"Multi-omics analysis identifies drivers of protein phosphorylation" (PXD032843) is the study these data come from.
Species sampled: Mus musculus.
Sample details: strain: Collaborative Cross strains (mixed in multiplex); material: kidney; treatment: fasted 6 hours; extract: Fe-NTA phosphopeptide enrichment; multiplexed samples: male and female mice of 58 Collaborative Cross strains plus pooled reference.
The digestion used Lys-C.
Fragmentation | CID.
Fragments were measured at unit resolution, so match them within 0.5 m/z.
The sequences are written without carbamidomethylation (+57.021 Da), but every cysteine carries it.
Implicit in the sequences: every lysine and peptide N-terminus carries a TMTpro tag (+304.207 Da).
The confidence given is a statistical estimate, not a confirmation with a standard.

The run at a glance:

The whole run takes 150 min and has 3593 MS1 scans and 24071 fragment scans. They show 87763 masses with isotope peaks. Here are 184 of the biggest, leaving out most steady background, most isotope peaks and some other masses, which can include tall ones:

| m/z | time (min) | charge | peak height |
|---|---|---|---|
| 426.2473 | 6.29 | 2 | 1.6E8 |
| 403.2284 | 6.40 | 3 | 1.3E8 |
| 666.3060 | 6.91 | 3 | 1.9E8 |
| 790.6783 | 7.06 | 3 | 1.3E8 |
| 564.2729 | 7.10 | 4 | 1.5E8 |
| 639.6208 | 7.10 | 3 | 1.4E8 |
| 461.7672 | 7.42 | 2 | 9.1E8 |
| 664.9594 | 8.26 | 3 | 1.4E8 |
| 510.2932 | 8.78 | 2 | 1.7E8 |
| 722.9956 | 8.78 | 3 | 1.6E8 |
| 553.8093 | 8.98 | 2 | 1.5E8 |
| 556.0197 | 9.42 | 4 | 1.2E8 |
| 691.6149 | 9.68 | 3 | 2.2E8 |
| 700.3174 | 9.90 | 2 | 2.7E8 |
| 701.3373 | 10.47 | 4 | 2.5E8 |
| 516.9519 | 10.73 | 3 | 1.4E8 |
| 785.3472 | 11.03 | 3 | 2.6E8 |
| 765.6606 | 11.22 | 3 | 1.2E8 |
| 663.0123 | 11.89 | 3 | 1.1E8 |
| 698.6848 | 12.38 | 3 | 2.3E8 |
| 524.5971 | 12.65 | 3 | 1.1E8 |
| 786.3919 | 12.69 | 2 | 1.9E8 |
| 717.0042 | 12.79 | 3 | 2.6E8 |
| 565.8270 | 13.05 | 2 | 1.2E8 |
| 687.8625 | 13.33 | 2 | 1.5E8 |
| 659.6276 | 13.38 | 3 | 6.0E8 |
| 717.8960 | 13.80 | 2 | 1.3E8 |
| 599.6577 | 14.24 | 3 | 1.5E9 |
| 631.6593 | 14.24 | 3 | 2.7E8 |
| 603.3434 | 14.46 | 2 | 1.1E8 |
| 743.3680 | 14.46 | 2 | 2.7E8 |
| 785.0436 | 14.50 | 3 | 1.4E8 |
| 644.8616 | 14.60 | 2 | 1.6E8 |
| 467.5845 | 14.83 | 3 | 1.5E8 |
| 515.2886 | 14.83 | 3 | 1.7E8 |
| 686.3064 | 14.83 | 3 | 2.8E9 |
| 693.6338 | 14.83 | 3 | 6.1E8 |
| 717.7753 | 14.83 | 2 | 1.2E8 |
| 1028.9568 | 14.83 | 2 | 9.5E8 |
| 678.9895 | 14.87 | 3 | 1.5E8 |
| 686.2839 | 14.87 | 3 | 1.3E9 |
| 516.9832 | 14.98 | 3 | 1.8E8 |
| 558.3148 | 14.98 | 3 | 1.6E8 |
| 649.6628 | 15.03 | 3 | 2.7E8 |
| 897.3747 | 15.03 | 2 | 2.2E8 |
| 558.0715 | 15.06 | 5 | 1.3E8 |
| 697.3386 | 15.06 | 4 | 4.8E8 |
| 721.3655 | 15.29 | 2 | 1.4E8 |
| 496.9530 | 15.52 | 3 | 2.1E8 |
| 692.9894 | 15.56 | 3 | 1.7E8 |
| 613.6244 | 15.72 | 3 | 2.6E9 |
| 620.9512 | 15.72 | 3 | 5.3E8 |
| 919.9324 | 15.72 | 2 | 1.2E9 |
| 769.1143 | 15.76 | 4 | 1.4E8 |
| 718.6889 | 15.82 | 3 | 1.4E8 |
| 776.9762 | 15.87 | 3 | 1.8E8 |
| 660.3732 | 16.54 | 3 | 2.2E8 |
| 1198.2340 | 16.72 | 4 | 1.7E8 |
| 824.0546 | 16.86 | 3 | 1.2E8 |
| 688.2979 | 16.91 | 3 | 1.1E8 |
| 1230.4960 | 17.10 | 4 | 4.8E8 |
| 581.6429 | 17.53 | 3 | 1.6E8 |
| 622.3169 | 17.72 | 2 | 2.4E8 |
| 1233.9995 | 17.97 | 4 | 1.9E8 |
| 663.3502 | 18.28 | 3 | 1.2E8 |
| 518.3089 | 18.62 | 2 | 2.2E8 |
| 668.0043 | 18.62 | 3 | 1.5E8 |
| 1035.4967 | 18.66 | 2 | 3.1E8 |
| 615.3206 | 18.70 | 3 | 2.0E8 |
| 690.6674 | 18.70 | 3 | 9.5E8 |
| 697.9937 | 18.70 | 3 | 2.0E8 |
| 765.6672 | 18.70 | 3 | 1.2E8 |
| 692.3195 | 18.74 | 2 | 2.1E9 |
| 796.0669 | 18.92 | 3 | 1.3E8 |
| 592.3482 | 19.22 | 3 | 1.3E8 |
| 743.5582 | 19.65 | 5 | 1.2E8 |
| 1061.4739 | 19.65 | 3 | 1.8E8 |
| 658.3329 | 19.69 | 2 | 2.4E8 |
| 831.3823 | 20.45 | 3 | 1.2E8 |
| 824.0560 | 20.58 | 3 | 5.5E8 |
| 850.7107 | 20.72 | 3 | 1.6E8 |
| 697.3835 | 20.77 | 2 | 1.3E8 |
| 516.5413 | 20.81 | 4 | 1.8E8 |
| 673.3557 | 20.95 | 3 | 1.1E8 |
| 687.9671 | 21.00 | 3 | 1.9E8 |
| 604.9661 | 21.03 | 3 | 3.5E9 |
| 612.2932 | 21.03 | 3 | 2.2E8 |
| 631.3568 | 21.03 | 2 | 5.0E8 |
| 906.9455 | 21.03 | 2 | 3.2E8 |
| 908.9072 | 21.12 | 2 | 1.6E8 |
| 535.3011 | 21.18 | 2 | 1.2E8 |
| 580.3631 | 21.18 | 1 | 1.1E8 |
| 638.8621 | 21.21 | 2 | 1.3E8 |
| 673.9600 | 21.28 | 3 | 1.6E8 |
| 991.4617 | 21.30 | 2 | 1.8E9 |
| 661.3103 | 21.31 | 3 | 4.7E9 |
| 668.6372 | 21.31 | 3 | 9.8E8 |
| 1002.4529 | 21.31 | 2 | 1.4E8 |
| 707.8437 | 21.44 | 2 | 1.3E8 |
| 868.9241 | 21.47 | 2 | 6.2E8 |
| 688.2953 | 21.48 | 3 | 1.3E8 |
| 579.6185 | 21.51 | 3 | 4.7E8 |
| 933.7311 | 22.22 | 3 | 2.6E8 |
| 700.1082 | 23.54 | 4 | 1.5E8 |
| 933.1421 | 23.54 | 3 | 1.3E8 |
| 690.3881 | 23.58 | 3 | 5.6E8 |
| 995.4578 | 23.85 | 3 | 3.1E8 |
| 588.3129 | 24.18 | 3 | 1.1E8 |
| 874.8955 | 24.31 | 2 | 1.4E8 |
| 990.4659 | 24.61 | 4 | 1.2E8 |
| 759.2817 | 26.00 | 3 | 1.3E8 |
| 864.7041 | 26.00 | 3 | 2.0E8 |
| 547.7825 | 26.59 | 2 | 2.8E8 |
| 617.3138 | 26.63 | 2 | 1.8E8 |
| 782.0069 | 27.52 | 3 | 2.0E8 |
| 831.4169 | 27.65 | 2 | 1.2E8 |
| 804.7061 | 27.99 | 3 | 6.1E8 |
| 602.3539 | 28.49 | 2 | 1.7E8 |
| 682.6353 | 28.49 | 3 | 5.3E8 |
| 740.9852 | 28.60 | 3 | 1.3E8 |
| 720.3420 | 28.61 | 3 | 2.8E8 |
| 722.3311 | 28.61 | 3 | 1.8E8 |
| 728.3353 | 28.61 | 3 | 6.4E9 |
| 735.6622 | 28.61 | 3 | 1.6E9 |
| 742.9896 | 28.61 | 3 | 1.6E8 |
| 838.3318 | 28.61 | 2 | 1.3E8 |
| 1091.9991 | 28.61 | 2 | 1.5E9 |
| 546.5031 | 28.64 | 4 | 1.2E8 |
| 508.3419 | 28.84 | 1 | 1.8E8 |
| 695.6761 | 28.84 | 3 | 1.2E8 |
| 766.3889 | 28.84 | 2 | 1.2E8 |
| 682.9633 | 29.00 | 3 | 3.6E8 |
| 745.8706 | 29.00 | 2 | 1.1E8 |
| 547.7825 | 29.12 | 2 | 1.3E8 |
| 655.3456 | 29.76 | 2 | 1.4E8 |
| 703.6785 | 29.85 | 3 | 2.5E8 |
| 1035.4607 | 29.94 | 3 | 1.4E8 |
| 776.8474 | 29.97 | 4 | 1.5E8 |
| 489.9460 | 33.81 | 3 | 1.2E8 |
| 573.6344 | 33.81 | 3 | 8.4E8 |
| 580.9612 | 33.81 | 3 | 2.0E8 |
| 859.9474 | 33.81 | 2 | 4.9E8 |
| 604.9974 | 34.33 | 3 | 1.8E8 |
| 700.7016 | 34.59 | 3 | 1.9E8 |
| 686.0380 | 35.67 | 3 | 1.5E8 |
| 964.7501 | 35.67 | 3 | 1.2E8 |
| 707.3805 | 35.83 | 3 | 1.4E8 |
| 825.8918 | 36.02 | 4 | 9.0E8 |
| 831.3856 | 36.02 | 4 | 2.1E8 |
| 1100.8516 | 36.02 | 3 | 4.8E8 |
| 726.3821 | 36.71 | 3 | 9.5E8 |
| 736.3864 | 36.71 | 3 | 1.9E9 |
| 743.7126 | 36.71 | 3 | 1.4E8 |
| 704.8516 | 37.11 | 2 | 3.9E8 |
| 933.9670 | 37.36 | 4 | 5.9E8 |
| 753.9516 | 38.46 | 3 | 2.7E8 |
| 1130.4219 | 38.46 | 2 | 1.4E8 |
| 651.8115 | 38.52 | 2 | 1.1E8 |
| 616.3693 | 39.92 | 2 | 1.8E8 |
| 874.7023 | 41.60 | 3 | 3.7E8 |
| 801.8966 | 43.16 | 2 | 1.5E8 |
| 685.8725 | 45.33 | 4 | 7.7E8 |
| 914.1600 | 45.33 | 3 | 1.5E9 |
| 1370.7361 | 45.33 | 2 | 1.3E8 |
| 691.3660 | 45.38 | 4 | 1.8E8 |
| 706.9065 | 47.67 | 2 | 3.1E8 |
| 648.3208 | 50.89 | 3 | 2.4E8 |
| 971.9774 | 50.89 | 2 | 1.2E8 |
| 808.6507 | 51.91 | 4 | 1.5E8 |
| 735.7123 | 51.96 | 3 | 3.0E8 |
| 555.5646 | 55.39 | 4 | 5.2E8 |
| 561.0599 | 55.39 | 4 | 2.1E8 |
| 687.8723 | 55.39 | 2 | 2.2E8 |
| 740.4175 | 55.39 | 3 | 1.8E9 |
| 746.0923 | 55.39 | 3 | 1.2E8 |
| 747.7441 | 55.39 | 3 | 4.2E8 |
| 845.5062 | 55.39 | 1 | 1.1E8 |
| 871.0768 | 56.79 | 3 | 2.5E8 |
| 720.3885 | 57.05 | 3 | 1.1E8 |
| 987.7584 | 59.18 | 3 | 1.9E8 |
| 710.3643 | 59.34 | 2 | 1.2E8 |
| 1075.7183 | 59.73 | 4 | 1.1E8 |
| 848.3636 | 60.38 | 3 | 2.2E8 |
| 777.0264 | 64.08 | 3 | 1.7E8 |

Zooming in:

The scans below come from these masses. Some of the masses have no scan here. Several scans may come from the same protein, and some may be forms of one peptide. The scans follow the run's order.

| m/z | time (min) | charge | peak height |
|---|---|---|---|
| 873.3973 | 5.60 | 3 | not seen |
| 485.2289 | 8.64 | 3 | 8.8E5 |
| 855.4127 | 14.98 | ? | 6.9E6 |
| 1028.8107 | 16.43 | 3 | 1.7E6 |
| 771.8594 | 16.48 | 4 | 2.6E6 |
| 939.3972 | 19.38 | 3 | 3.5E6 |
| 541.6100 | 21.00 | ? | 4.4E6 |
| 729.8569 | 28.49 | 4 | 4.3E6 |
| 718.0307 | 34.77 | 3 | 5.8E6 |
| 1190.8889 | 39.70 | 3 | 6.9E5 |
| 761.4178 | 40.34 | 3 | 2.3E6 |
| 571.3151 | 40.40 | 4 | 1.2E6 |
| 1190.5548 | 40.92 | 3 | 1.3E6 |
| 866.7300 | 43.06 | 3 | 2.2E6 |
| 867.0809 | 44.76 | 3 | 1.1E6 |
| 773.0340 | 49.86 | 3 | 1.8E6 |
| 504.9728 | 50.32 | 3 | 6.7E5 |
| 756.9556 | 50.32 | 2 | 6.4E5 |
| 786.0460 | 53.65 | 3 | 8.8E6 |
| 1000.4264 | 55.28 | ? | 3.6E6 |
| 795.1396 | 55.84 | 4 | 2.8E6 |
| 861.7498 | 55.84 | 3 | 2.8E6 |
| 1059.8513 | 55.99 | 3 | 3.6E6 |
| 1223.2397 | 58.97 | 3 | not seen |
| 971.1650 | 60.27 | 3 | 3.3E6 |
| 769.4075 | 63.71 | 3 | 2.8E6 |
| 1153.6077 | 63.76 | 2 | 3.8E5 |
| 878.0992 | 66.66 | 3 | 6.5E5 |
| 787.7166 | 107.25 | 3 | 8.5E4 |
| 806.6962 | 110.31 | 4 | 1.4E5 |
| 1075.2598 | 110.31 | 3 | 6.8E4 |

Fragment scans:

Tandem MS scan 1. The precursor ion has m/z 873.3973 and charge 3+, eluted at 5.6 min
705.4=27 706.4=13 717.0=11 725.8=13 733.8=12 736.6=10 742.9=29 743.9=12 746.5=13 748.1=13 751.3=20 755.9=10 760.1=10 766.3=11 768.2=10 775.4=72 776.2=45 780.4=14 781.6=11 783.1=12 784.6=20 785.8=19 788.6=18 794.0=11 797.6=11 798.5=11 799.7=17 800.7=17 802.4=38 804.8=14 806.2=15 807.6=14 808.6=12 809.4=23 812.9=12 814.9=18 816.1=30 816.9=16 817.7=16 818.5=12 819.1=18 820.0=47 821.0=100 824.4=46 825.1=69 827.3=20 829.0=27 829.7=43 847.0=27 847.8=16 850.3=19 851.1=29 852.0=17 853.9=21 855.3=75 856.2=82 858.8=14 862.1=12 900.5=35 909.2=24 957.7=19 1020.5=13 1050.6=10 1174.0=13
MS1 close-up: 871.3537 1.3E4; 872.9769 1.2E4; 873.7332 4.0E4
Assignments: none
Match: no reliable match

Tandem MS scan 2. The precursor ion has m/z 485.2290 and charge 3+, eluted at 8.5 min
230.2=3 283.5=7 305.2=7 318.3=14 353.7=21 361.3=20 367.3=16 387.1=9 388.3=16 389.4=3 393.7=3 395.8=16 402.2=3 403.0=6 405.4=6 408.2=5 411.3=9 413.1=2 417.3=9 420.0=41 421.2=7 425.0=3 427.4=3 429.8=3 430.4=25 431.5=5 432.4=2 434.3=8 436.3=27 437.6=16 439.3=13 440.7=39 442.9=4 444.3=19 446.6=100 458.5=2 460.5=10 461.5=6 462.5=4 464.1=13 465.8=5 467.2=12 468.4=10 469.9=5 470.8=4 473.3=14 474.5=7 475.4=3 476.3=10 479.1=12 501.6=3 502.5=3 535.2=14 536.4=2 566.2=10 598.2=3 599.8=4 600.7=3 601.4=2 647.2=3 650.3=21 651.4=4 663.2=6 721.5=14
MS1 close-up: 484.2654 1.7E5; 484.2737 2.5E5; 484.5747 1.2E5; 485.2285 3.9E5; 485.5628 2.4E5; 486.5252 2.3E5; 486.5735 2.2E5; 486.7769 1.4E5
Assignments: 420.0 is b1, 353.7 is y4-H3PO4²⁺, 650.3 is b3, 361.3 is b4²⁺, 395.8 is b5-H3PO4²⁺, 367.3 is y3²⁺, 318.3 is y3-H3PO4²⁺, 721.5 is b4, 535.2 is b2, 566.2 is y2, 460.5 is y5²⁺, 411.3 is y5-H3PO4²⁺, 651.4 is b3 iso1, 536.4 is b2 iso1
Match: DDDAS(ph)DK (toss-up, 55%)
From: 17S U2 SnRNP complex component HTATSF1 (Htatsf1, Q8BGC0), if the peptide is right

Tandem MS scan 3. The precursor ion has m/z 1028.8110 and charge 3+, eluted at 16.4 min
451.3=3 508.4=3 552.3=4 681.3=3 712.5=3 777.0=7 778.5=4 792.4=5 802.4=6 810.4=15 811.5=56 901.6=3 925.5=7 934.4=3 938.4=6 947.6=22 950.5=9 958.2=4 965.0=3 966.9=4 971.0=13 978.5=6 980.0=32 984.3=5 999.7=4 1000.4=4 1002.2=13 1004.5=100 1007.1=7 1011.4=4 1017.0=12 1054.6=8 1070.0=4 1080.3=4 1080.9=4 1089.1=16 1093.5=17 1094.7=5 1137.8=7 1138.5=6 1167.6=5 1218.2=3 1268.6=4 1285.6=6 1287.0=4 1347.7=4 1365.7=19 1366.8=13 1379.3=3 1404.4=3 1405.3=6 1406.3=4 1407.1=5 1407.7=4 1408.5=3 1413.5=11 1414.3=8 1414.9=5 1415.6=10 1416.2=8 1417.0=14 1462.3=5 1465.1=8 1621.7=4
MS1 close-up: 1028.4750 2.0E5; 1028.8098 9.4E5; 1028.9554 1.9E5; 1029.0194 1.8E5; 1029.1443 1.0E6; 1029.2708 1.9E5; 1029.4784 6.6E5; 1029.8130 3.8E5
Assignments: 811.5 is b12-H3PO4²⁺, 947.6 is y14-H3PO4²⁺, 1365.7 is y9, 1093.5 is b7, 1089.1 is b17-H3PO4²⁺, 810.4 is y4, 1366.8 is y9 iso1, 950.5 is a6 or b14-H2O²⁺, 1054.6 is y6, 777.0 is b11²⁺, 925.5 is y5, 978.5 is b6, 1094.7 is b7 iso1, 792.4 is y4-H2O, 1167.6 is y7, 1621.7 is b12-H3PO4, 966.9 is b15-H3PO4²⁺, 1347.7 is y9-H2O, 552.3 is y2, 712.5 is b10²⁺, 451.3 is y1, 681.3 is y3, 1218.2 is b19-H3PO4²⁺
Match: NSSQQEDSSRES(ph)PTLEDEETK (very likely, 95%)
From: Remodeling and spacing factor 1 (Rsf1, E9PWW9)

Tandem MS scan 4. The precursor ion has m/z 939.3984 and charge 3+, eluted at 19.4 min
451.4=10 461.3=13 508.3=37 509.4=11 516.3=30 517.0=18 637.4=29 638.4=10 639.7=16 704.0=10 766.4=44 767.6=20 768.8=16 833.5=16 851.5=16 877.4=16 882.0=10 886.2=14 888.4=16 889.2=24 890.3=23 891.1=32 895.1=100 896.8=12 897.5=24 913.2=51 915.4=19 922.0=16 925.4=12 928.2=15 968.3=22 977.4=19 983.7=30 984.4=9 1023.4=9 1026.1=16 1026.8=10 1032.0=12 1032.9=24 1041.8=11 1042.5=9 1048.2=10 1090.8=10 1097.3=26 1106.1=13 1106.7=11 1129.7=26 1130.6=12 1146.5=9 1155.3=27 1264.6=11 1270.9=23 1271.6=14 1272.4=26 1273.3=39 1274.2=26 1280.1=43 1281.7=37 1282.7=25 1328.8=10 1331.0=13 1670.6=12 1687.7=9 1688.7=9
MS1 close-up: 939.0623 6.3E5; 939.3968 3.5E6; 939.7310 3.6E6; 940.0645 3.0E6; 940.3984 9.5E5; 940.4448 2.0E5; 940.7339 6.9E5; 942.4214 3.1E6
Assignments: 913.2 is b13-H3PO4²⁺, 766.4 is y4, 1281.7 is b8, 508.3 is y2, 516.3 is y6²⁺, 983.7 is y14²⁺, 637.4 is y3, 1155.3 is b16²⁺, 1129.7 is y16²⁺, 1282.7 is b8 iso1, 897.5 is y12²⁺, 851.5 is b4, 877.4 is y5-NH3, 1026.1 is b14²⁺, 1106.1 is b16-H3PO4²⁺, 461.3 is b2-H3PO4, 925.4 is b6-H3PO4, 1670.6 is b11, 509.4 is y2 iso1, 704.0 is y9²⁺, 451.4 is y1, 1090.8 is b15²⁺, 1048.2 is y15²⁺, 638.4 is y3 iso1, 1023.4 is b6, 1687.7 is b12-H3PO4, 1146.5 is y7, 1688.7 is b12-H3PO4 iso1
Match: SS(ph)YEGDEEEEMDHQEEGK (likely, 65%); or S(ph)SYEGDEEEEMDHQEEGK (long shot, 30%)
The peaks do not settle the modification site.
From: Ubiquitin carboxyl-terminal hydrolase 4 (Usp4, P35123)

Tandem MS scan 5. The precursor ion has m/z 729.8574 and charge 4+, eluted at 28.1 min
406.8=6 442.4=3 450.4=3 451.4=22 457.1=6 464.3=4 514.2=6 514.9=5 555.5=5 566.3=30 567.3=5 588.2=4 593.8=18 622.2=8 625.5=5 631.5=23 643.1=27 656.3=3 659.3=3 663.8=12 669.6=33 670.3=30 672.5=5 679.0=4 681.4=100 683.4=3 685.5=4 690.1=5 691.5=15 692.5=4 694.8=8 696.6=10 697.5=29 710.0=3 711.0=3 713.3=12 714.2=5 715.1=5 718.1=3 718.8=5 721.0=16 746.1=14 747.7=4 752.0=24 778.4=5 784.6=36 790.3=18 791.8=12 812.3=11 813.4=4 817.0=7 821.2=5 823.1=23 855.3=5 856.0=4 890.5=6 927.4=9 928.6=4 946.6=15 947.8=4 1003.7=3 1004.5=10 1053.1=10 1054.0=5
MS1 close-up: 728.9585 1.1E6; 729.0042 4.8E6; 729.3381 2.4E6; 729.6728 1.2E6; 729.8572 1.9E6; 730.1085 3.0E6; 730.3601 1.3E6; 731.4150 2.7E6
Assignments: 681.4 is y3, 784.6 is b17³⁺ or b4, 566.3 is y2, 643.1 is b8²⁺, 451.4 is y1, 691.5 is b9²⁺, 946.6 is b14-H3PO4²⁺, 746.1 is b16³⁺, 791.8 is b11²⁺, 812.3 is y4, 1053.1 is b15²⁺, 1004.5 is b15-H3PO4²⁺, 927.4 is y5, 567.3 is y2 iso1, 928.6 is y5 iso1, 813.4 is y4 iso1, 442.4 is b1, 656.3 is b3
Match: HLTQQDTRPAEQS(ph)LDMDDK (near certain, 98%)
From: Band 4.1-like protein 1 (Epb41l1, Q9Z2H5)

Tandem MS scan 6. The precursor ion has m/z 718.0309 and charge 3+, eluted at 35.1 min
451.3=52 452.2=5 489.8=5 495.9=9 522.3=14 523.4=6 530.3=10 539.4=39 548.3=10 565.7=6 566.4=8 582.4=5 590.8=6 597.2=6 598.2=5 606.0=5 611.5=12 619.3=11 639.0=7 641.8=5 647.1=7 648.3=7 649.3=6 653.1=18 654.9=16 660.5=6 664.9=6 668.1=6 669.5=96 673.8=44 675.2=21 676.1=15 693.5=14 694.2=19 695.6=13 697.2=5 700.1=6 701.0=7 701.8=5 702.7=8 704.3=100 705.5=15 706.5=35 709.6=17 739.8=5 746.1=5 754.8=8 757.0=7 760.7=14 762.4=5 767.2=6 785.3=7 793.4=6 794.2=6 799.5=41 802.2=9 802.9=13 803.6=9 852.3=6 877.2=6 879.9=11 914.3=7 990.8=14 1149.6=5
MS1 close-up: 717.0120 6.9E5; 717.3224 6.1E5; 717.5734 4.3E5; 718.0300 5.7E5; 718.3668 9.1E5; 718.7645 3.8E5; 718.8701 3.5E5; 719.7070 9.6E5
Assignments: 704.3 is b12²⁺, 451.3 is y1, 539.4 is b8²⁺, 675.2 is b4 or b11²⁺, 522.3 is y2, 879.9 is y15-H2O²⁺, 495.9 is b7²⁺, 803.6 is y5, 648.3 is y4-H3PO4, 523.4 is y2 iso1, 452.2 is y1 iso1, 762.4 is b5
Match: AGEISDLSANSGGS(ph)AK (very likely, 90%)
From: Sodium/potassium-transporting ATPase subunit gamma (Fxyd2, Q04646)

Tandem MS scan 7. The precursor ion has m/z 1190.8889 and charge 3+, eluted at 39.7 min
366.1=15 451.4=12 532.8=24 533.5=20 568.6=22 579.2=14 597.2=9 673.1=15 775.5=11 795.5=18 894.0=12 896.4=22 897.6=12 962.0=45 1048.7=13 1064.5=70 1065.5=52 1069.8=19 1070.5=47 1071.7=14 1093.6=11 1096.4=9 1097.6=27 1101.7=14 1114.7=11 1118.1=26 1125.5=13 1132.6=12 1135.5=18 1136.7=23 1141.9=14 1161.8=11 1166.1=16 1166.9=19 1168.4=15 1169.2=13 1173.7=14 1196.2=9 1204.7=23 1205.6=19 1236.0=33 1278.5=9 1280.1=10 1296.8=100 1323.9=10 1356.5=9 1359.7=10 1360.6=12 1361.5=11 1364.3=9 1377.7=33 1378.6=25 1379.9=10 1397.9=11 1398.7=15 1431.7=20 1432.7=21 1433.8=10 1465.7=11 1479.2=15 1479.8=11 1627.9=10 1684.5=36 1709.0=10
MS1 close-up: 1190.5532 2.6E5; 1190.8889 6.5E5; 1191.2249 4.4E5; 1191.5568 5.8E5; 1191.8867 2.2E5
Assignments: 1064.5 is y7, 1065.5 is y7 iso1, 1377.7 is b11, 1378.6 is b11 iso1, 532.8 is y7²⁺, 1204.7 is b21-H3PO4²⁺, 896.4 is y5, 568.6 is y8²⁺, 1432.7 is y11-H3PO4, 1431.7 is y10, 1069.8 is b18²⁺, 1135.5 is y8, 795.5 is y4, 579.2 is y2, 897.6 is y5 iso1, 1360.6 is b11-NH3 or y22-H2O²⁺, 451.4 is y1, 1397.9 is y23²⁺, 775.5 is b5, 1359.7 is b11-H2O, 1278.5 is b10
Match: ATNLAGETESVSDCADNVS(ph)EAPATSEQK picked at isotope +1 (very likely, 85%); or ATNLAGETESVS(ph)DCADNVSEAPATSEQK picked at isotope +1 (long shot, 15%)
The peaks do not settle the modification site.
From: Lipopolysaccharide-responsive and beige-like anchor protein (Lrba, Q9ESE1)

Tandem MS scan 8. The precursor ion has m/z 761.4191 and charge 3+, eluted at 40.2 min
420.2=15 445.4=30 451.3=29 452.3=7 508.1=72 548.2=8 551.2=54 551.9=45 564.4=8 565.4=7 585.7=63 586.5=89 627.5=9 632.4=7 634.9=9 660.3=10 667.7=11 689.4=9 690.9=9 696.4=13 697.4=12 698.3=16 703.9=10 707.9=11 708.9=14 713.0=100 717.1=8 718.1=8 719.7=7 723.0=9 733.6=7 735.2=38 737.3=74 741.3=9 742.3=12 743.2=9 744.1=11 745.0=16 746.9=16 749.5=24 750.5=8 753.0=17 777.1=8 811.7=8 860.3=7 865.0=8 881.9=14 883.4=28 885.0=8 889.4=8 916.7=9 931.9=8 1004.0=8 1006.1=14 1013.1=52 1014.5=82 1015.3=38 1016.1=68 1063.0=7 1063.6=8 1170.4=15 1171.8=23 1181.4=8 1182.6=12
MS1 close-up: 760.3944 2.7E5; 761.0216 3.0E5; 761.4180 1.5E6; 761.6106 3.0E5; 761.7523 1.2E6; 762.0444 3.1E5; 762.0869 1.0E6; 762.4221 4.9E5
Assignments: 1014.5 is y6, 508.1 is y6²⁺, 585.7 is b8-H3PO4²⁺, 551.2 is b7²⁺ or y11³⁺, 445.4 is b5²⁺, 451.3 is y1, 746.9 is b11-H3PO4²⁺, 420.2 is b1, 634.9 is b8²⁺, 723.0 is b10-H2O²⁺, 916.7 is b13²⁺, 777.1 is y11-H3PO4²⁺, 889.4 is b5, 931.9 is y13²⁺, 1181.4 is y7, 564.4 is y2, 733.6 is b4, 632.4 is b3, 452.3 is y1 iso1, 860.3 is b12²⁺
Match: DLVTRPDS(ph)PPQQLK (near certain, 99%)
From: Iroquois-class homeodomain protein IRX-1 (Irx1, P81068)

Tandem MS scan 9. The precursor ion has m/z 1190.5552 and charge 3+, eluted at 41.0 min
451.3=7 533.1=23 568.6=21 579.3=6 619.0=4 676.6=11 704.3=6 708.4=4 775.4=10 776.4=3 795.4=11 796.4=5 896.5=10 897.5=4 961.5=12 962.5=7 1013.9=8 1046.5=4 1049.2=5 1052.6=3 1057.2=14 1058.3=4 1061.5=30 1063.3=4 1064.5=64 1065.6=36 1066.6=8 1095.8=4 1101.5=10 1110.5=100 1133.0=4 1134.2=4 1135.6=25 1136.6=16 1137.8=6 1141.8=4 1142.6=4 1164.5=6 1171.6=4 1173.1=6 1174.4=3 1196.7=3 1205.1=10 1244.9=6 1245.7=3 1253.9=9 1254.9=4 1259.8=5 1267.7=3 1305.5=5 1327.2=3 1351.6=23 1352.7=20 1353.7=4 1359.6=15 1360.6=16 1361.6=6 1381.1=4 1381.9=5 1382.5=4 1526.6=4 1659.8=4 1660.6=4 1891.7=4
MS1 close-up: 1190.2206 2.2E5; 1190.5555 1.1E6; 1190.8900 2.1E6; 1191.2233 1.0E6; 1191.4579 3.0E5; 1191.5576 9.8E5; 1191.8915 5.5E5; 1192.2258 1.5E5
Assignments: 1064.5 is y7, 1065.6 is y7 iso1, 1135.6 is y8, 1351.6 is y10, 533.1 is y7²⁺, 568.6 is y8²⁺, 1352.7 is y10 iso1, 1136.6 is y8 iso1, 1360.6 is y22-H2O²⁺, 1359.6 is b11-H3PO4, 1057.2 is y17²⁺, 961.5 is b7, 676.6 is y10²⁺, 795.4 is y4, 775.4 is b5, 896.5 is y5, 1253.9 is b21²⁺, 1013.9 is y16²⁺, 962.5 is b7 iso1, 451.3 is y1, 704.3 is b4, 579.3 is y2, 796.4 is y4 iso1, 1305.5 is y21²⁺, 1660.6 is b13 iso1, 1526.6 is b12-H2O, 897.5 is y5 iso1, 1382.5 is b25-H3PO4²⁺, 1046.5 is y7-H2O, 708.4 is y3, 1659.8 is b13, 776.4 is b5 iso1
Match: ATNLAGETES(ph)VSDCADNVSEAPATSEQK (toss-up, 45%); or ATNLAGET(ph)ESVSDCADNVSEAPATSEQK (toss-up, 40%); or ATNLAGETESVS(ph)DCADNVSEAPATSEQK (long shot, 10%)
The peaks do not settle the modification site.
From: Lipopolysaccharide-responsive and beige-like anchor protein (Lrba, Q9ESE1)

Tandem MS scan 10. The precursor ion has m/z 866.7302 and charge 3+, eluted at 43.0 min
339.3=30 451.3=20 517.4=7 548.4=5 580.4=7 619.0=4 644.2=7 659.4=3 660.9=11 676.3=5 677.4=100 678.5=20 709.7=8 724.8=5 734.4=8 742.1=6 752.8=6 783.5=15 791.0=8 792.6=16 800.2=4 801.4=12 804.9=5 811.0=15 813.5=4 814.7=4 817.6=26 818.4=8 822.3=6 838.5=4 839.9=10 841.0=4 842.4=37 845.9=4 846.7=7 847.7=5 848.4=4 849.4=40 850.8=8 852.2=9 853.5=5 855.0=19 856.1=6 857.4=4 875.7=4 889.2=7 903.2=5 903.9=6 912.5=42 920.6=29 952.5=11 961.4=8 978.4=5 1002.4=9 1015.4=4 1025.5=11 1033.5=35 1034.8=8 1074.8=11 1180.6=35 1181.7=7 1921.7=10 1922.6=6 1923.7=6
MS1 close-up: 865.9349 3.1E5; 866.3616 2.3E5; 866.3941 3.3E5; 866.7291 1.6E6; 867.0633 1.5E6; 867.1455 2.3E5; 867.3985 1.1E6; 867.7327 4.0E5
Assignments: 677.4 is y3 or b3, 912.5 is b15-H3PO4²⁺ or y15-H3PO4²⁺, 849.4 is y5 or b5, 1180.6 is b8, 1033.5 is b7, 339.3 is y3²⁺ or b3²⁺, 920.6 is b6, 451.3 is y1, 855.0 is b14-H3PO4²⁺ or y14-H3PO4²⁺, 792.6 is y4 or b4, 783.5 is y11²⁺, 811.0 is b12²⁺, 952.5 is b15-H2O²⁺ or y15-H2O²⁺, 660.9 is y10-H3PO4²⁺, 1074.8 is b17²⁺, 1025.5 is b17-H3PO4²⁺, 839.9 is y12²⁺, 1921.7 is b15 or y15, 734.4 is y11-H3PO4²⁺, 709.7 is y10²⁺, 791.0 is y12-H3PO4²⁺, 580.4 is y2, 1181.7 is b8 iso1, 548.4 is b2, 978.4 is y6, 1015.4 is b7-H2O
Match: DQEDGALFGS(ph)DTEGDPEK (very likely, 90%); or DQEDGALFGSDT(ph)EGDPEK (long shot, 10%)
The peaks do not settle the modification site.
From: Iroquois-class homeodomain protein IRX-1 (Irx1, P81068)

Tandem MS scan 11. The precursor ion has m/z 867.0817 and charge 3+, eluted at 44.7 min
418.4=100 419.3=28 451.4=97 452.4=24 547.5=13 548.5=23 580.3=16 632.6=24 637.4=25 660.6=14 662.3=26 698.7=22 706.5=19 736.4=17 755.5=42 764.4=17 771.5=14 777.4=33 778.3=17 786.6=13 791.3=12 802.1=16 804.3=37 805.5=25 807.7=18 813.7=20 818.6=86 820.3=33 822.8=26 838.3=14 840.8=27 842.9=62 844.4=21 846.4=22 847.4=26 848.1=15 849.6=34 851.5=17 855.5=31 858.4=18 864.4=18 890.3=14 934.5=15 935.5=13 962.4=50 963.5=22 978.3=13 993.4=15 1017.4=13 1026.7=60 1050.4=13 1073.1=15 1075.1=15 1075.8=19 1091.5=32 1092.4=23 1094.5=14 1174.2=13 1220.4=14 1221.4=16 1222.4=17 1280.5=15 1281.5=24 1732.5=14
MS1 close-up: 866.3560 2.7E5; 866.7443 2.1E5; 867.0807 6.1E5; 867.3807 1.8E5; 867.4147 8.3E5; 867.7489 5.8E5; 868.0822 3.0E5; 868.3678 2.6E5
Assignments: 418.4 is b1, 451.4 is y1, 962.4 is y6, 804.3 is y4, 777.4 is y5-H3PO4, 1091.5 is y7, 419.3 is b1 iso1, 662.3 is b3, 637.4 is y3, 805.5 is y4 iso1, 452.4 is y1 iso1, 1092.4 is y7 iso1, 698.7 is b10²⁺, 963.5 is y6 iso1, 706.5 is y4-H3PO4, 778.3 is y5-H3PO4 iso1, 580.3 is y2, 934.5 is b6, 1280.5 is b9, 1075.1 is b17²⁺, 660.6 is y9²⁺, 1094.5 is b7
Match: LPM(ox)GSQCSVDLESAS(ph)GEK (near certain, 98%)
From: Tenascin (Tnc, Q80YX1)

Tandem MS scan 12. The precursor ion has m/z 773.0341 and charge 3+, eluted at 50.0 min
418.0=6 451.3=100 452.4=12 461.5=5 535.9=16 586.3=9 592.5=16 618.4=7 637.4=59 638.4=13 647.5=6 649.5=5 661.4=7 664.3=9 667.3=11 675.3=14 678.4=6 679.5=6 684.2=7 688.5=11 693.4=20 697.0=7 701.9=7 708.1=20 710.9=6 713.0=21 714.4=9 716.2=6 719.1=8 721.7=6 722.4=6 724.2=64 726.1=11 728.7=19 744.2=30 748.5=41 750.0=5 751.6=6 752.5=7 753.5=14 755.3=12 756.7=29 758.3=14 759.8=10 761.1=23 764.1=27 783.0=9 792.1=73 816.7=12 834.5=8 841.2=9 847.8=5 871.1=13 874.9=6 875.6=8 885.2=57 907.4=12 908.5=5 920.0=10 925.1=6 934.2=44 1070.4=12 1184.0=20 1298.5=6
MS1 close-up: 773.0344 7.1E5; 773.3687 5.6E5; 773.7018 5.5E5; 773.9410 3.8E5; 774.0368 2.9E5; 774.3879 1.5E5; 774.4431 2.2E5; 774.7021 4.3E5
Assignments: 451.3 is y1, 792.1 is b12-H3PO4²⁺ or b4, 637.4 is y2, 885.2 is b13-H3PO4²⁺, 934.2 is b13²⁺, 756.7 is b11-H3PO4²⁺, 713.0 is b10-H2O²⁺, 693.4 is b9²⁺, 592.5 is b7²⁺, 638.4 is y2 iso1, 1070.4 is b6, 907.4 is b5, 452.4 is y1 iso1, 841.2 is b12²⁺, 714.4 is y10-H3PO4²⁺, 664.3 is b3, 875.6 is y4, 834.5 is y5-H3PO4, 697.0 is y9-H2O²⁺, 1298.5 is b8, 418.0 is y5-H3PO4²⁺, 925.1 is b13-H2O²⁺, 908.5 is b5 iso1, 461.5 is y6-H3PO4²⁺
Match: ETEQDYLDSGS(ph)AWK (very likely, 85%); or ETEQDYLDS(ph)GSAWK (long shot, 15%)
The peaks do not settle the modification site.
From: Sodium-coupled monocarboxylate transporter 2 (Slc5a12, Q49B93)

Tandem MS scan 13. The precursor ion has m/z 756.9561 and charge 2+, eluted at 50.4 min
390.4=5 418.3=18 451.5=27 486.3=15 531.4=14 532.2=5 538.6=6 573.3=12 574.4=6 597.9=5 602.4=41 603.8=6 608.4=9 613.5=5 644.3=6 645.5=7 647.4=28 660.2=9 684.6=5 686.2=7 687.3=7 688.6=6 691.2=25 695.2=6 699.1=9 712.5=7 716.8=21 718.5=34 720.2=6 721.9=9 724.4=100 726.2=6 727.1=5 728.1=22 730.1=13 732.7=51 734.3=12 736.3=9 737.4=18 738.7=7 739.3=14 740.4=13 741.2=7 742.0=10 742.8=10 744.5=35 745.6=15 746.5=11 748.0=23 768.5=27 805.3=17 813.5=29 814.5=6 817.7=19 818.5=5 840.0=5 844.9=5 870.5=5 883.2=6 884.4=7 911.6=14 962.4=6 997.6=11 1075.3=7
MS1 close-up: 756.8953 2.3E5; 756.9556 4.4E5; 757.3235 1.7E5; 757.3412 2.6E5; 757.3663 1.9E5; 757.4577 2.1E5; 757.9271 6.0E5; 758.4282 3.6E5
Assignments: 602.4 is b3, 813.5 is y5-H3PO4, 647.4 is y3, 768.5 is b5-H3PO4, 748.0 is precursor-H2O²⁺, 418.3 is b1, 911.6 is y5, 531.4 is b2, 997.6 is y7-H3PO4, 884.4 is y6-H3PO4, 390.4 is a1, 532.2 is b2 iso1
Match: IIAPS(ph)PVK (near certain, 99%)
From: Band 4.1-like protein 4A (Epb41l4a, P52963)

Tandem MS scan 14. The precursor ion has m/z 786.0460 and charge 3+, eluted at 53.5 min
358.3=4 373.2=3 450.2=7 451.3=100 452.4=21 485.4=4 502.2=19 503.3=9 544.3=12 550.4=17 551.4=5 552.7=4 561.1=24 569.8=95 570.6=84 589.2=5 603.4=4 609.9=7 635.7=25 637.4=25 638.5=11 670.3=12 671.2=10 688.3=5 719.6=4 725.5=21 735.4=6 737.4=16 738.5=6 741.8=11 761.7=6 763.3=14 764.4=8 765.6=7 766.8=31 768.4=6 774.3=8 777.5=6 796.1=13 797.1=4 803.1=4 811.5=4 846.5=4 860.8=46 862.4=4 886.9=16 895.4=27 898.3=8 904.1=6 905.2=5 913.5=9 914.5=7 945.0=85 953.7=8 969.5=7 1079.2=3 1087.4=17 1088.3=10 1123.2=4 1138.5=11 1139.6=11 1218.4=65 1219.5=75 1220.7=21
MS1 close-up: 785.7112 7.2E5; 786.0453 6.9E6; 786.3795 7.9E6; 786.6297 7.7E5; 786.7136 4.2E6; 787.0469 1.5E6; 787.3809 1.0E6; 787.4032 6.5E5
Assignments: 451.3 is y1, 569.8 is y7²⁺, 1218.4 is b8, 860.8 is b12²⁺, 637.4 is y3, 635.7 is y8²⁺, 452.4 is y1 iso1, 550.4 is y2, 1087.4 is b7, 763.3 is b5-H3PO4, 796.1 is b11²⁺, 544.3 is b7²⁺, 1138.5 is y7, 638.5 is y3 iso1, 1088.3 is b7 iso1, 913.5 is y5, 764.4 is b5-H3PO4 iso1, 551.4 is y2 iso1, 811.5 is b12-H3PO4²⁺
Match: GACST(ph)PEMPQFESVK (toss-up, 60%); or GACS(ph)TPEMPQFESVK (toss-up, 40%)
The peaks do not settle the modification site.
From: Band 4.1-like protein 1 (Epb41l1, Q9Z2H5)

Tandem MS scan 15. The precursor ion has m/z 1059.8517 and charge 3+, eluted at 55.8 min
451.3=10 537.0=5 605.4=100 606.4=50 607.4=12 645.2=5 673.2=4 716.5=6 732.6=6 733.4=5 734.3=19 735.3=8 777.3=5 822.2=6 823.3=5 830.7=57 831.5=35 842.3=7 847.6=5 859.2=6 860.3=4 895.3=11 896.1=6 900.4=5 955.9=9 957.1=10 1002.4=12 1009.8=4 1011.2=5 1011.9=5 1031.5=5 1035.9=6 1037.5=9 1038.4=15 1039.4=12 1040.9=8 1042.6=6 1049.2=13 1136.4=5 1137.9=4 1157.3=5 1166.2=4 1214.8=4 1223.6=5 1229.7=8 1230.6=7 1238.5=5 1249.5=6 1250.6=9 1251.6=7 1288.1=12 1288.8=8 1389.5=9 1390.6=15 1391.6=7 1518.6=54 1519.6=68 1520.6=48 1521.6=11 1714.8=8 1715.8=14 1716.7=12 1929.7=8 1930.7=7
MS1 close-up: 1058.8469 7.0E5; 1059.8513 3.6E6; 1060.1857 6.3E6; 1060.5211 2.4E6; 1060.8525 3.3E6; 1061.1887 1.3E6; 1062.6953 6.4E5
Assignments: 605.4 is y3, 830.7 is y13²⁺, 1518.6 is b11, 606.4 is y3 iso1, 734.3 is y4, 895.3 is y14²⁺, 451.3 is y1, 957.1 is y16-H2O²⁺, 1389.5 is b10, 955.9 is b15-H2O²⁺, 735.3 is y4 iso1, 1714.8 is b13, 716.5 is y4-H2O, 1249.5 is y9, 732.6 is y11²⁺, 859.2 is b14-H3PO4²⁺, 1031.5 is y7-NH3, 777.3 is b4, 847.6 is y5, 1166.2 is b19²⁺
Match: DDLETS(ph)SDAAEPVTINSNSLEPGK (toss-up, 40%); or DDLETSS(ph)DAAEPVTINSNSLEPGK (long shot, 30%); or DDLET(ph)SSDAAEPVTINSNSLEPGK (long shot, 20%)
The peaks do not settle the modification site.
From: Lipopolysaccharide-responsive and beige-like anchor protein (Lrba, Q9ESE1)

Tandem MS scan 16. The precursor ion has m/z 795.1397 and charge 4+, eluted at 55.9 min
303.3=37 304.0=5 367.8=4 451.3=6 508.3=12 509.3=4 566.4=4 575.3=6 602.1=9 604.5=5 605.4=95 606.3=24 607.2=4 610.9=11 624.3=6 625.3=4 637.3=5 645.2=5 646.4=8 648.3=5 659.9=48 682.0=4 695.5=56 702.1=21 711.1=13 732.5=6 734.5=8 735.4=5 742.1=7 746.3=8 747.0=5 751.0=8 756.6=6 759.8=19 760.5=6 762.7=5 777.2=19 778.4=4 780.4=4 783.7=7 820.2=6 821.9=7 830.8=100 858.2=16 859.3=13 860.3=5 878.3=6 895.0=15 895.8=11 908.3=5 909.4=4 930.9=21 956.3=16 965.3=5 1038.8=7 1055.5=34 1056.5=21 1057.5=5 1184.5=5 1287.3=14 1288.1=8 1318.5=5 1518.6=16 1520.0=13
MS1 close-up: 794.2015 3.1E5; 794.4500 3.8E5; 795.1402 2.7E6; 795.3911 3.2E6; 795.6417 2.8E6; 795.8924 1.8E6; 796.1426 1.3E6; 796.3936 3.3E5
Assignments: 830.8 is y13²⁺, 605.4 is y3, 695.5 is b10²⁺, 659.9 is b9²⁺, 303.3 is y3²⁺, 606.3 is y3 iso1, 930.9 is y15²⁺, 777.2 is b4, 759.8 is b12-H3PO4²⁺ or b11²⁺, 1518.6 is b11, 956.3 is b15-H2O²⁺, 858.2 is b13²⁺, 895.0 is y14²⁺, 1287.3 is b21²⁺, 711.1 is b11-H3PO4²⁺, 508.3 is y2, 610.9 is b9-H3PO4²⁺, 646.4 is b10-H3PO4²⁺, 734.5 is y4, 732.5 is y11²⁺, 451.3 is y1, 878.3 is b5, 735.4 is y4 iso1, 1318.5 is b9, 648.3 is b3, 778.4 is b4 iso1, 509.3 is y2 iso1, 367.8 is y4²⁺, 682.0 is y10²⁺
Match: DDLETSS(ph)DAAEPVTINSNSLEPGK (toss-up, 55%); or DDLETS(ph)SDAAEPVTINSNSLEPGK (long shot, 35%)
The peaks do not settle the modification site.
From: Lipopolysaccharide-responsive and beige-like anchor protein (Lrba, Q9ESE1)

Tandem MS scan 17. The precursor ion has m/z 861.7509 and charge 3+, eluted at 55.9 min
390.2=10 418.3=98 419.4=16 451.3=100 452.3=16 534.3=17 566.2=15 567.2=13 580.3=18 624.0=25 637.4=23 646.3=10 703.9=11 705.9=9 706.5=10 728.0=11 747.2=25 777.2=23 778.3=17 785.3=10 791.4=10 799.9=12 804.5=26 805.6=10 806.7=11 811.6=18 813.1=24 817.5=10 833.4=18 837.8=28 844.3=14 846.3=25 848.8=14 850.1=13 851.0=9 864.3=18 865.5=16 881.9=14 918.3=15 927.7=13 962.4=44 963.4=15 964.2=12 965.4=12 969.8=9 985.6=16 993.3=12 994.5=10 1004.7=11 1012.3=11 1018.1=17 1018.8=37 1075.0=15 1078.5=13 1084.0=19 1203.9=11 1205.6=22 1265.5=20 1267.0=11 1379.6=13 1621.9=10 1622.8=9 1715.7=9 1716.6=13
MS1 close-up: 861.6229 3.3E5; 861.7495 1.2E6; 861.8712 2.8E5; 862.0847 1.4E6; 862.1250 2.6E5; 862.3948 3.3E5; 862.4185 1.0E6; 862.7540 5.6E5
Against scan 11, this peptide measures about 15.99 Da lighter. Recurring here: that scan's b1, y1, y2, y3, y4 and y6. Moved by the same mass: that scan's b3 to 646.3, b7 to 1078.5.
Assignments: 451.3 is y1, 418.3 is b1, 962.4 is y6, 804.5 is y4, 624.0 is b9-H2O²⁺, 747.2 is b11²⁺, 637.4 is y3, 811.6 is b12²⁺, 580.3 is y2, 833.4 is y12²⁺, 1018.1 is b17-H3PO4²⁺, 419.4 is b1 iso1, 452.3 is y1 iso1, 963.4 is y6 iso1, 1078.5 is b7, 1379.6 is b10, 805.6 is y4 iso1, 1621.9 is b12, 646.3 is b3, 1622.8 is b12 iso1
Match: LPMGSQCSVDLESAS(ph)GEK (very likely, 95%)
From: Tenascin (Tnc, Q80YX1)

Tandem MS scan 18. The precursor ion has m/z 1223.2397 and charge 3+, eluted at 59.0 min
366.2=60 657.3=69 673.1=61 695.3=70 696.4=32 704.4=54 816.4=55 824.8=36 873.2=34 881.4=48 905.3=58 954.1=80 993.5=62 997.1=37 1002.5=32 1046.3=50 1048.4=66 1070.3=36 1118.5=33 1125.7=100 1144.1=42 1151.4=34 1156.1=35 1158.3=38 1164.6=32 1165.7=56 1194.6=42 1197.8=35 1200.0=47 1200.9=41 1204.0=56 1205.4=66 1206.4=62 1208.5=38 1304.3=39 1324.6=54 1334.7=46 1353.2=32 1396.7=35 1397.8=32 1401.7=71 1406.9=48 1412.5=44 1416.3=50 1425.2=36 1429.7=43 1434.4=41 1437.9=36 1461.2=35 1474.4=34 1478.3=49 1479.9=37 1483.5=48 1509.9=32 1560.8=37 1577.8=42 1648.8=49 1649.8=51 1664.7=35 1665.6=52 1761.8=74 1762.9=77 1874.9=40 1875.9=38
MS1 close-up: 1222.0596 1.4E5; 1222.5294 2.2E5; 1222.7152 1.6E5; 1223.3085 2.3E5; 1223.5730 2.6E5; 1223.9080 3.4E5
Assignments: 954.1 is y14²⁺, 1762.9 is b14 iso1, 1761.8 is b14, 695.3 is y3, 1048.4 is y6, 1204.0 is b20²⁺, 704.4 is b4, 1649.8 is b13 iso1, 1046.3 is y16²⁺, 1648.8 is b13, 881.4 is b14²⁺, 1334.7 is b10, 1577.8 is b12, 1194.6 is b20-H2O²⁺, 1874.9 is b15, 1875.9 is b15 iso1, 1664.7 is y12, 1118.5 is b8, 696.4 is y3 iso1, 1002.5 is b16²⁺
Match: SQALGNQN(deam)SENEALLEGDDDTLSS(ph)VDEK (toss-up, 40%); or SQALGN(deam)QNSENEALLEGDDDTLSS(ph)VDEK (long shot, 30%); or SQALGNQ(deam)NSENEALLEGDDDTLSS(ph)VDEK (long shot, 10%)
From: Lipopolysaccharide-responsive and beige-like anchor protein (Lrba, Q9ESE1), if the peptide is right

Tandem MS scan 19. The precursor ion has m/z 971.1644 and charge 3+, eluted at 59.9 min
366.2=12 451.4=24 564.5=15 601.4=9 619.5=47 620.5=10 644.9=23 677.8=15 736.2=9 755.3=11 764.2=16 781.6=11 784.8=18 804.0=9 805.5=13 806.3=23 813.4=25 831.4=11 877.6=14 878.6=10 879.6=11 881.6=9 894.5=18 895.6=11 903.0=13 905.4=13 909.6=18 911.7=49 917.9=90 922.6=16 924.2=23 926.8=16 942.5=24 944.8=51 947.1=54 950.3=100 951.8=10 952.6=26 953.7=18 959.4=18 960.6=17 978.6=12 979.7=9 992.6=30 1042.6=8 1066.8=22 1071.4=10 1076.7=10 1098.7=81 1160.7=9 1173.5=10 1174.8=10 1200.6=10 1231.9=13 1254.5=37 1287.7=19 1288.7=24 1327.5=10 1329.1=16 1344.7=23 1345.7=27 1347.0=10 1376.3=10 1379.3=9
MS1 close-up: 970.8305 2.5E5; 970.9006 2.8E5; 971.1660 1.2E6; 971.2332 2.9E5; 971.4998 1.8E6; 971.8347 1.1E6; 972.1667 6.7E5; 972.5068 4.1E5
Assignments: 619.5 is b4-H3PO4, 451.4 is y1, 806.3 is y4, 1344.7 is y10, 1287.7 is y9, 784.8 is b11²⁺, 564.5 is y2, 877.6 is y5, 805.5 is y12²⁺, 1231.9 is y19²⁺, 978.6 is y6, 831.4 is b6-H3PO4, 1076.7 is y7-NH3, 620.5 is b4-H3PO4 iso1, 1174.8 is b19²⁺, 979.7 is y6 iso1, 804.0 is b12-H2O²⁺, 1042.6 is b7
Match: GSTS(ph)PDLLM(ox)HQGPPDTAEIIK (likely, 75%); or GS(ph)TSPDLLM(ox)HQGPPDTAEIIK (long shot, 15%); or GST(ph)SPDLLM(ox)HQGPPDTAEIIK (long shot, 10%)
The peaks do not settle the modification site.
From: Alpha-ketoglutarate dehydrogenase component 4 (Kgd4, Q9CQX8)

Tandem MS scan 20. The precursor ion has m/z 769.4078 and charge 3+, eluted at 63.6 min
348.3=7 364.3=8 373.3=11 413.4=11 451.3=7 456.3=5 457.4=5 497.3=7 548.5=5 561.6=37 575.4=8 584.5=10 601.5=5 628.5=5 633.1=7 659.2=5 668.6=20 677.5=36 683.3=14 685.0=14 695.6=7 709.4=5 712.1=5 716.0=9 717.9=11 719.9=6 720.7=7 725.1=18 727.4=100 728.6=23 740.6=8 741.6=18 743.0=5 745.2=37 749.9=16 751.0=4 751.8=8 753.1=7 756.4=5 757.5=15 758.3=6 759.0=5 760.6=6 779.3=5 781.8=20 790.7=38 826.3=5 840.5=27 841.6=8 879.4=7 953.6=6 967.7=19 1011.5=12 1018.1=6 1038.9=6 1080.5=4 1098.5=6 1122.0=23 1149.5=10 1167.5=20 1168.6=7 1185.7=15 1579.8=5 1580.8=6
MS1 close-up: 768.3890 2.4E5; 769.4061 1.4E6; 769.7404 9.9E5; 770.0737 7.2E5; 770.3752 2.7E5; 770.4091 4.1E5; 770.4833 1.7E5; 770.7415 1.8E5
Assignments: 727.4 is y7, 790.7 is b12²⁺, 561.6 is y11²⁺, 677.5 is b10²⁺, 840.5 is y8, 728.6 is y7 iso1, 1167.5 is b8-H2O, 668.6 is b10-H2O²⁺, 967.7 is b16²⁺, 741.6 is b12-H3PO4²⁺, 725.1 is b11-H2O²⁺, 1185.7 is b8, 685.0 is b11-H3PO4²⁺, 1011.5 is b6, 373.3 is y3, 841.6 is y8 iso1, 364.3 is y7²⁺, 953.6 is y9, 1580.8 is b12 iso1, 1098.5 is b7, 628.5 is b10-H3PO4²⁺, 709.4 is y7-H2O, 601.5 is b3-H3PO4, 1579.8 is b12, 1080.5 is b7-H2O
Match: LNS(ph)PTNSSPALLPSAVTPR (very likely, 95%)
From: Regulator of cell cycle RGCC (Rgcc, Q9DBX1)

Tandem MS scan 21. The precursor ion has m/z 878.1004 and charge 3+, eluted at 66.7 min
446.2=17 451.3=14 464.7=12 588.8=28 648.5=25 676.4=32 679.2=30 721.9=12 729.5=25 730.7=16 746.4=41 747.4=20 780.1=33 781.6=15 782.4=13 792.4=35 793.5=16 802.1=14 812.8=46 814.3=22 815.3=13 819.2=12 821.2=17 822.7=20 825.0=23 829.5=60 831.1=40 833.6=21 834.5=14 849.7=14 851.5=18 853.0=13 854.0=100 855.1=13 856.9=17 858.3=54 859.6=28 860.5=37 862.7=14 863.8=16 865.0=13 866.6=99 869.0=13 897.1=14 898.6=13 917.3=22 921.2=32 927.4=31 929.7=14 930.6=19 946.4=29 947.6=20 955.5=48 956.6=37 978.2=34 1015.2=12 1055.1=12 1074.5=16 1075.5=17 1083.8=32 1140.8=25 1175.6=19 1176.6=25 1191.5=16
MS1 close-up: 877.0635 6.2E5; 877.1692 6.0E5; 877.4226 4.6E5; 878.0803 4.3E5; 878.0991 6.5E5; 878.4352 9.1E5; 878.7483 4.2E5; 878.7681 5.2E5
Assignments: 746.4 is b4, 780.1 is y14²⁺, 676.4 is y6, 946.4 is b6, 729.5 is y13²⁺, 747.4 is b4 iso1, 947.6 is b6 iso1, 1175.6 is b8, 446.2 is y4, 1191.5 is y11-H3PO4, 1074.5 is b7, 781.6 is b12²⁺
Match: NDVITVQTPAFAES(ph)VTEGDVR (toss-up, 50%)
From: Dihydrolipoyllysine-residue succinyltransferase component of 2-oxoglutarate dehydrogenase complex, mitochondrial (Dlst, Q9D2G2), if the peptide is right

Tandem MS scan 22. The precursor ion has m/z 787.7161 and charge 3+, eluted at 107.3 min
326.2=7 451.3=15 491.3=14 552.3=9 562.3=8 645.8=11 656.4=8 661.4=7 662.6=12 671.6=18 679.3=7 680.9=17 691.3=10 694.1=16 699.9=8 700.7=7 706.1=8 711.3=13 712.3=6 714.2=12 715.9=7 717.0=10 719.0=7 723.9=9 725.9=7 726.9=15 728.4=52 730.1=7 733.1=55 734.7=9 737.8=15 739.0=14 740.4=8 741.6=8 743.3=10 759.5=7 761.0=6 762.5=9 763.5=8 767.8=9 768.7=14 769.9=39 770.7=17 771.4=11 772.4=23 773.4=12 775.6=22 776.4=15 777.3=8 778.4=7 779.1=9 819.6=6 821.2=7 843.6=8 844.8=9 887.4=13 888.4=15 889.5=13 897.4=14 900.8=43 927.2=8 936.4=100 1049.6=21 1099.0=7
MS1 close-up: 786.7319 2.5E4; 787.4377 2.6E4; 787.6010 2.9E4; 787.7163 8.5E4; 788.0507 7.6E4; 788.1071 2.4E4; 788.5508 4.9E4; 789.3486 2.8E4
Assignments: none
Match: no peptide assigned

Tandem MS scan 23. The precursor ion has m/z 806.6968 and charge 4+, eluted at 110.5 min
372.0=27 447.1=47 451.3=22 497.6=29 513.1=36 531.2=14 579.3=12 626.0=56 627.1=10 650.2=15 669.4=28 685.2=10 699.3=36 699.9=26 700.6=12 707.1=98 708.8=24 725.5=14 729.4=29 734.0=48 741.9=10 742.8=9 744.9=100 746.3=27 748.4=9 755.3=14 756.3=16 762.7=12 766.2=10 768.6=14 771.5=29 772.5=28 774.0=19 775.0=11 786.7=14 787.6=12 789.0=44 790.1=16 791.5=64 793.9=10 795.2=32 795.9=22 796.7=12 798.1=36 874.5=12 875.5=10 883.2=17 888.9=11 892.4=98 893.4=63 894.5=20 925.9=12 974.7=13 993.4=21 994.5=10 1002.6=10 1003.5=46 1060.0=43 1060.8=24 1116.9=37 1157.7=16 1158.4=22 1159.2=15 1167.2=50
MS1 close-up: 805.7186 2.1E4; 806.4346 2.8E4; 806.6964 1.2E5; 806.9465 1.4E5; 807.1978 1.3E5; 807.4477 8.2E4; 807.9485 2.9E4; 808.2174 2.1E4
Assignments: 892.4 is y5, 893.4 is y5 iso1, 626.0 is b8²⁺, 1060.0 is b17²⁺, 699.3 is b9²⁺ or b10-H3PO4²⁺, 795.2 is y4, 669.4 is b3-H2O, 451.3 is y1, 993.4 is y6, 1157.7 is b19-H2O²⁺, 974.7 is b15²⁺, 874.5 is y5-H2O, 579.3 is y2, 888.9 is b13²⁺, 994.5 is y6 iso1
Match: ERPIS(ph)LGIFPLPAGDGLLTPDTQK (near certain, 98%)
From: C-Jun-amino-terminal kinase-interacting protein 4 (Spag9, Q58A65)

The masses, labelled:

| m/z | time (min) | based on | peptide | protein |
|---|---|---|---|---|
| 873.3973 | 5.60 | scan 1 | unlabelled | - |
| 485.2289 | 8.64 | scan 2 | DDDAS(ph)DK (uncertain) | Htatsf1, if the peptide is right |
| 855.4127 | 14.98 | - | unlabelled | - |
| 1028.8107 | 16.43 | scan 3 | NSSQQEDSSRES(ph)PTLEDEETK | Rsf1 |
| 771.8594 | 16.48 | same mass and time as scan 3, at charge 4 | NSSQQEDSSRES(ph)PTLEDEETK | Rsf1 |
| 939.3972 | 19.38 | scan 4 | SS(ph)YEGDEEEEMDHQEEGK (site uncertain) | Usp4 |
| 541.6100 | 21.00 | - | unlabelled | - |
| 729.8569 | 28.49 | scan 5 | HLTQQDTRPAEQS(ph)LDMDDK | Epb41l1 |
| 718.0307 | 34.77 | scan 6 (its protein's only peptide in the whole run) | AGEISDLSANSGGS(ph)AK | Fxyd2 (rests on one peptide) |
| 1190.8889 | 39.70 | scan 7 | ATNLAGETESVSDCADNVS(ph)EAPATSEQK picked at isotope +1 (site uncertain) | Lrba |
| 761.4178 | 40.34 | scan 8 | DLVTRPDS(ph)PPQQLK | Irx1 |
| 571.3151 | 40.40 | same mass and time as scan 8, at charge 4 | DLVTRPDS(ph)PPQQLK | Irx1 |
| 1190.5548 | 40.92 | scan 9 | ATNLAGETES(ph)VSDCADNVSEAPATSEQK (site uncertain) | Lrba |
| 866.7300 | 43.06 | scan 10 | DQEDGALFGS(ph)DTEGDPEK (site uncertain) | Irx1 |
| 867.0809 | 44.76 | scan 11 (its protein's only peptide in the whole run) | LPM(ox)GSQCSVDLESAS(ph)GEK | Tnc (rests on one peptide) |
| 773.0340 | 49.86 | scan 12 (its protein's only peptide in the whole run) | ETEQDYLDSGS(ph)AWK (site uncertain) | Slc5a12 (rests on one peptide) |
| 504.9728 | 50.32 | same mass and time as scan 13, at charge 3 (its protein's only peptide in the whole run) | IIAPS(ph)PVK | Epb41l4a (rests on one peptide) |
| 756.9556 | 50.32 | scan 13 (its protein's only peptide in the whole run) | IIAPS(ph)PVK | Epb41l4a (rests on one peptide) |
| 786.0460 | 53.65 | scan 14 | GACST(ph)PEMPQFESVK (site uncertain) | Epb41l1 |
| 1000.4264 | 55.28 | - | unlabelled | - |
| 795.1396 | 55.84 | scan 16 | DDLETSS(ph)DAAEPVTINSNSLEPGK (site uncertain) | Lrba |
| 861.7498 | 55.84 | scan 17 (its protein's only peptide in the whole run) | LPMGSQCSVDLESAS(ph)GEK | Tnc (rests on one peptide) |
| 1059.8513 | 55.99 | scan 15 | DDLETS(ph)SDAAEPVTINSNSLEPGK (site uncertain) | Lrba |
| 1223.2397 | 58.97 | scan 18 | SQALGNQN(deam)SENEALLEGDDDTLSS(ph)VDEK (only a guess) | Lrba, if the peptide is right |
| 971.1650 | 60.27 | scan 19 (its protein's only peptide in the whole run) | GSTS(ph)PDLLM(ox)HQGPPDTAEIIK (site uncertain) | Kgd4 (rests on one peptide) |
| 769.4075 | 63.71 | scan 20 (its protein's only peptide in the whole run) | LNS(ph)PTNSSPALLPSAVTPR | Rgcc (rests on one peptide) |
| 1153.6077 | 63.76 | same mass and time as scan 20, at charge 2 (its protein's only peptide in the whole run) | LNS(ph)PTNSSPALLPSAVTPR | Rgcc (rests on one peptide) |
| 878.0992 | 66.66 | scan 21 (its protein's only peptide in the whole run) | NDVITVQTPAFAES(ph)VTEGDVR (uncertain) | Dlst, if the peptide is right (rests on one peptide) |
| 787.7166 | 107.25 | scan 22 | unlabelled | - |
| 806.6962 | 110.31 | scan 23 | ERPIS(ph)LGIFPLPAGDGLLTPDTQK | Spag9 |
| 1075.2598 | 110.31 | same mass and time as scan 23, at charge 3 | ERPIS(ph)LGIFPLPAGDGLLTPDTQK | Spag9 |

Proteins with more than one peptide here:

- Scans 5 and 14: 2 peptides of Band 4.1-like protein 1 (Epb41l1, Q9Z2H5). These scans cover residues 48-66 and 681-695 of its 879 residues.
- Scans 7, 9, 15 and 16: 2 peptides of Lipopolysaccharide-responsive and beige-like anchor protein (Lrba, Q9ESE1). These scans cover residues 1044-1067 and 1210-1237 of its 2856 residues. Scan 18 may belong here too.
- Scans 8 and 10: 2 peptides of Iroquois-class homeodomain protein IRX-1 (Irx1, P81068). These scans cover residues 199-216 and 440-453 of its 480 residues.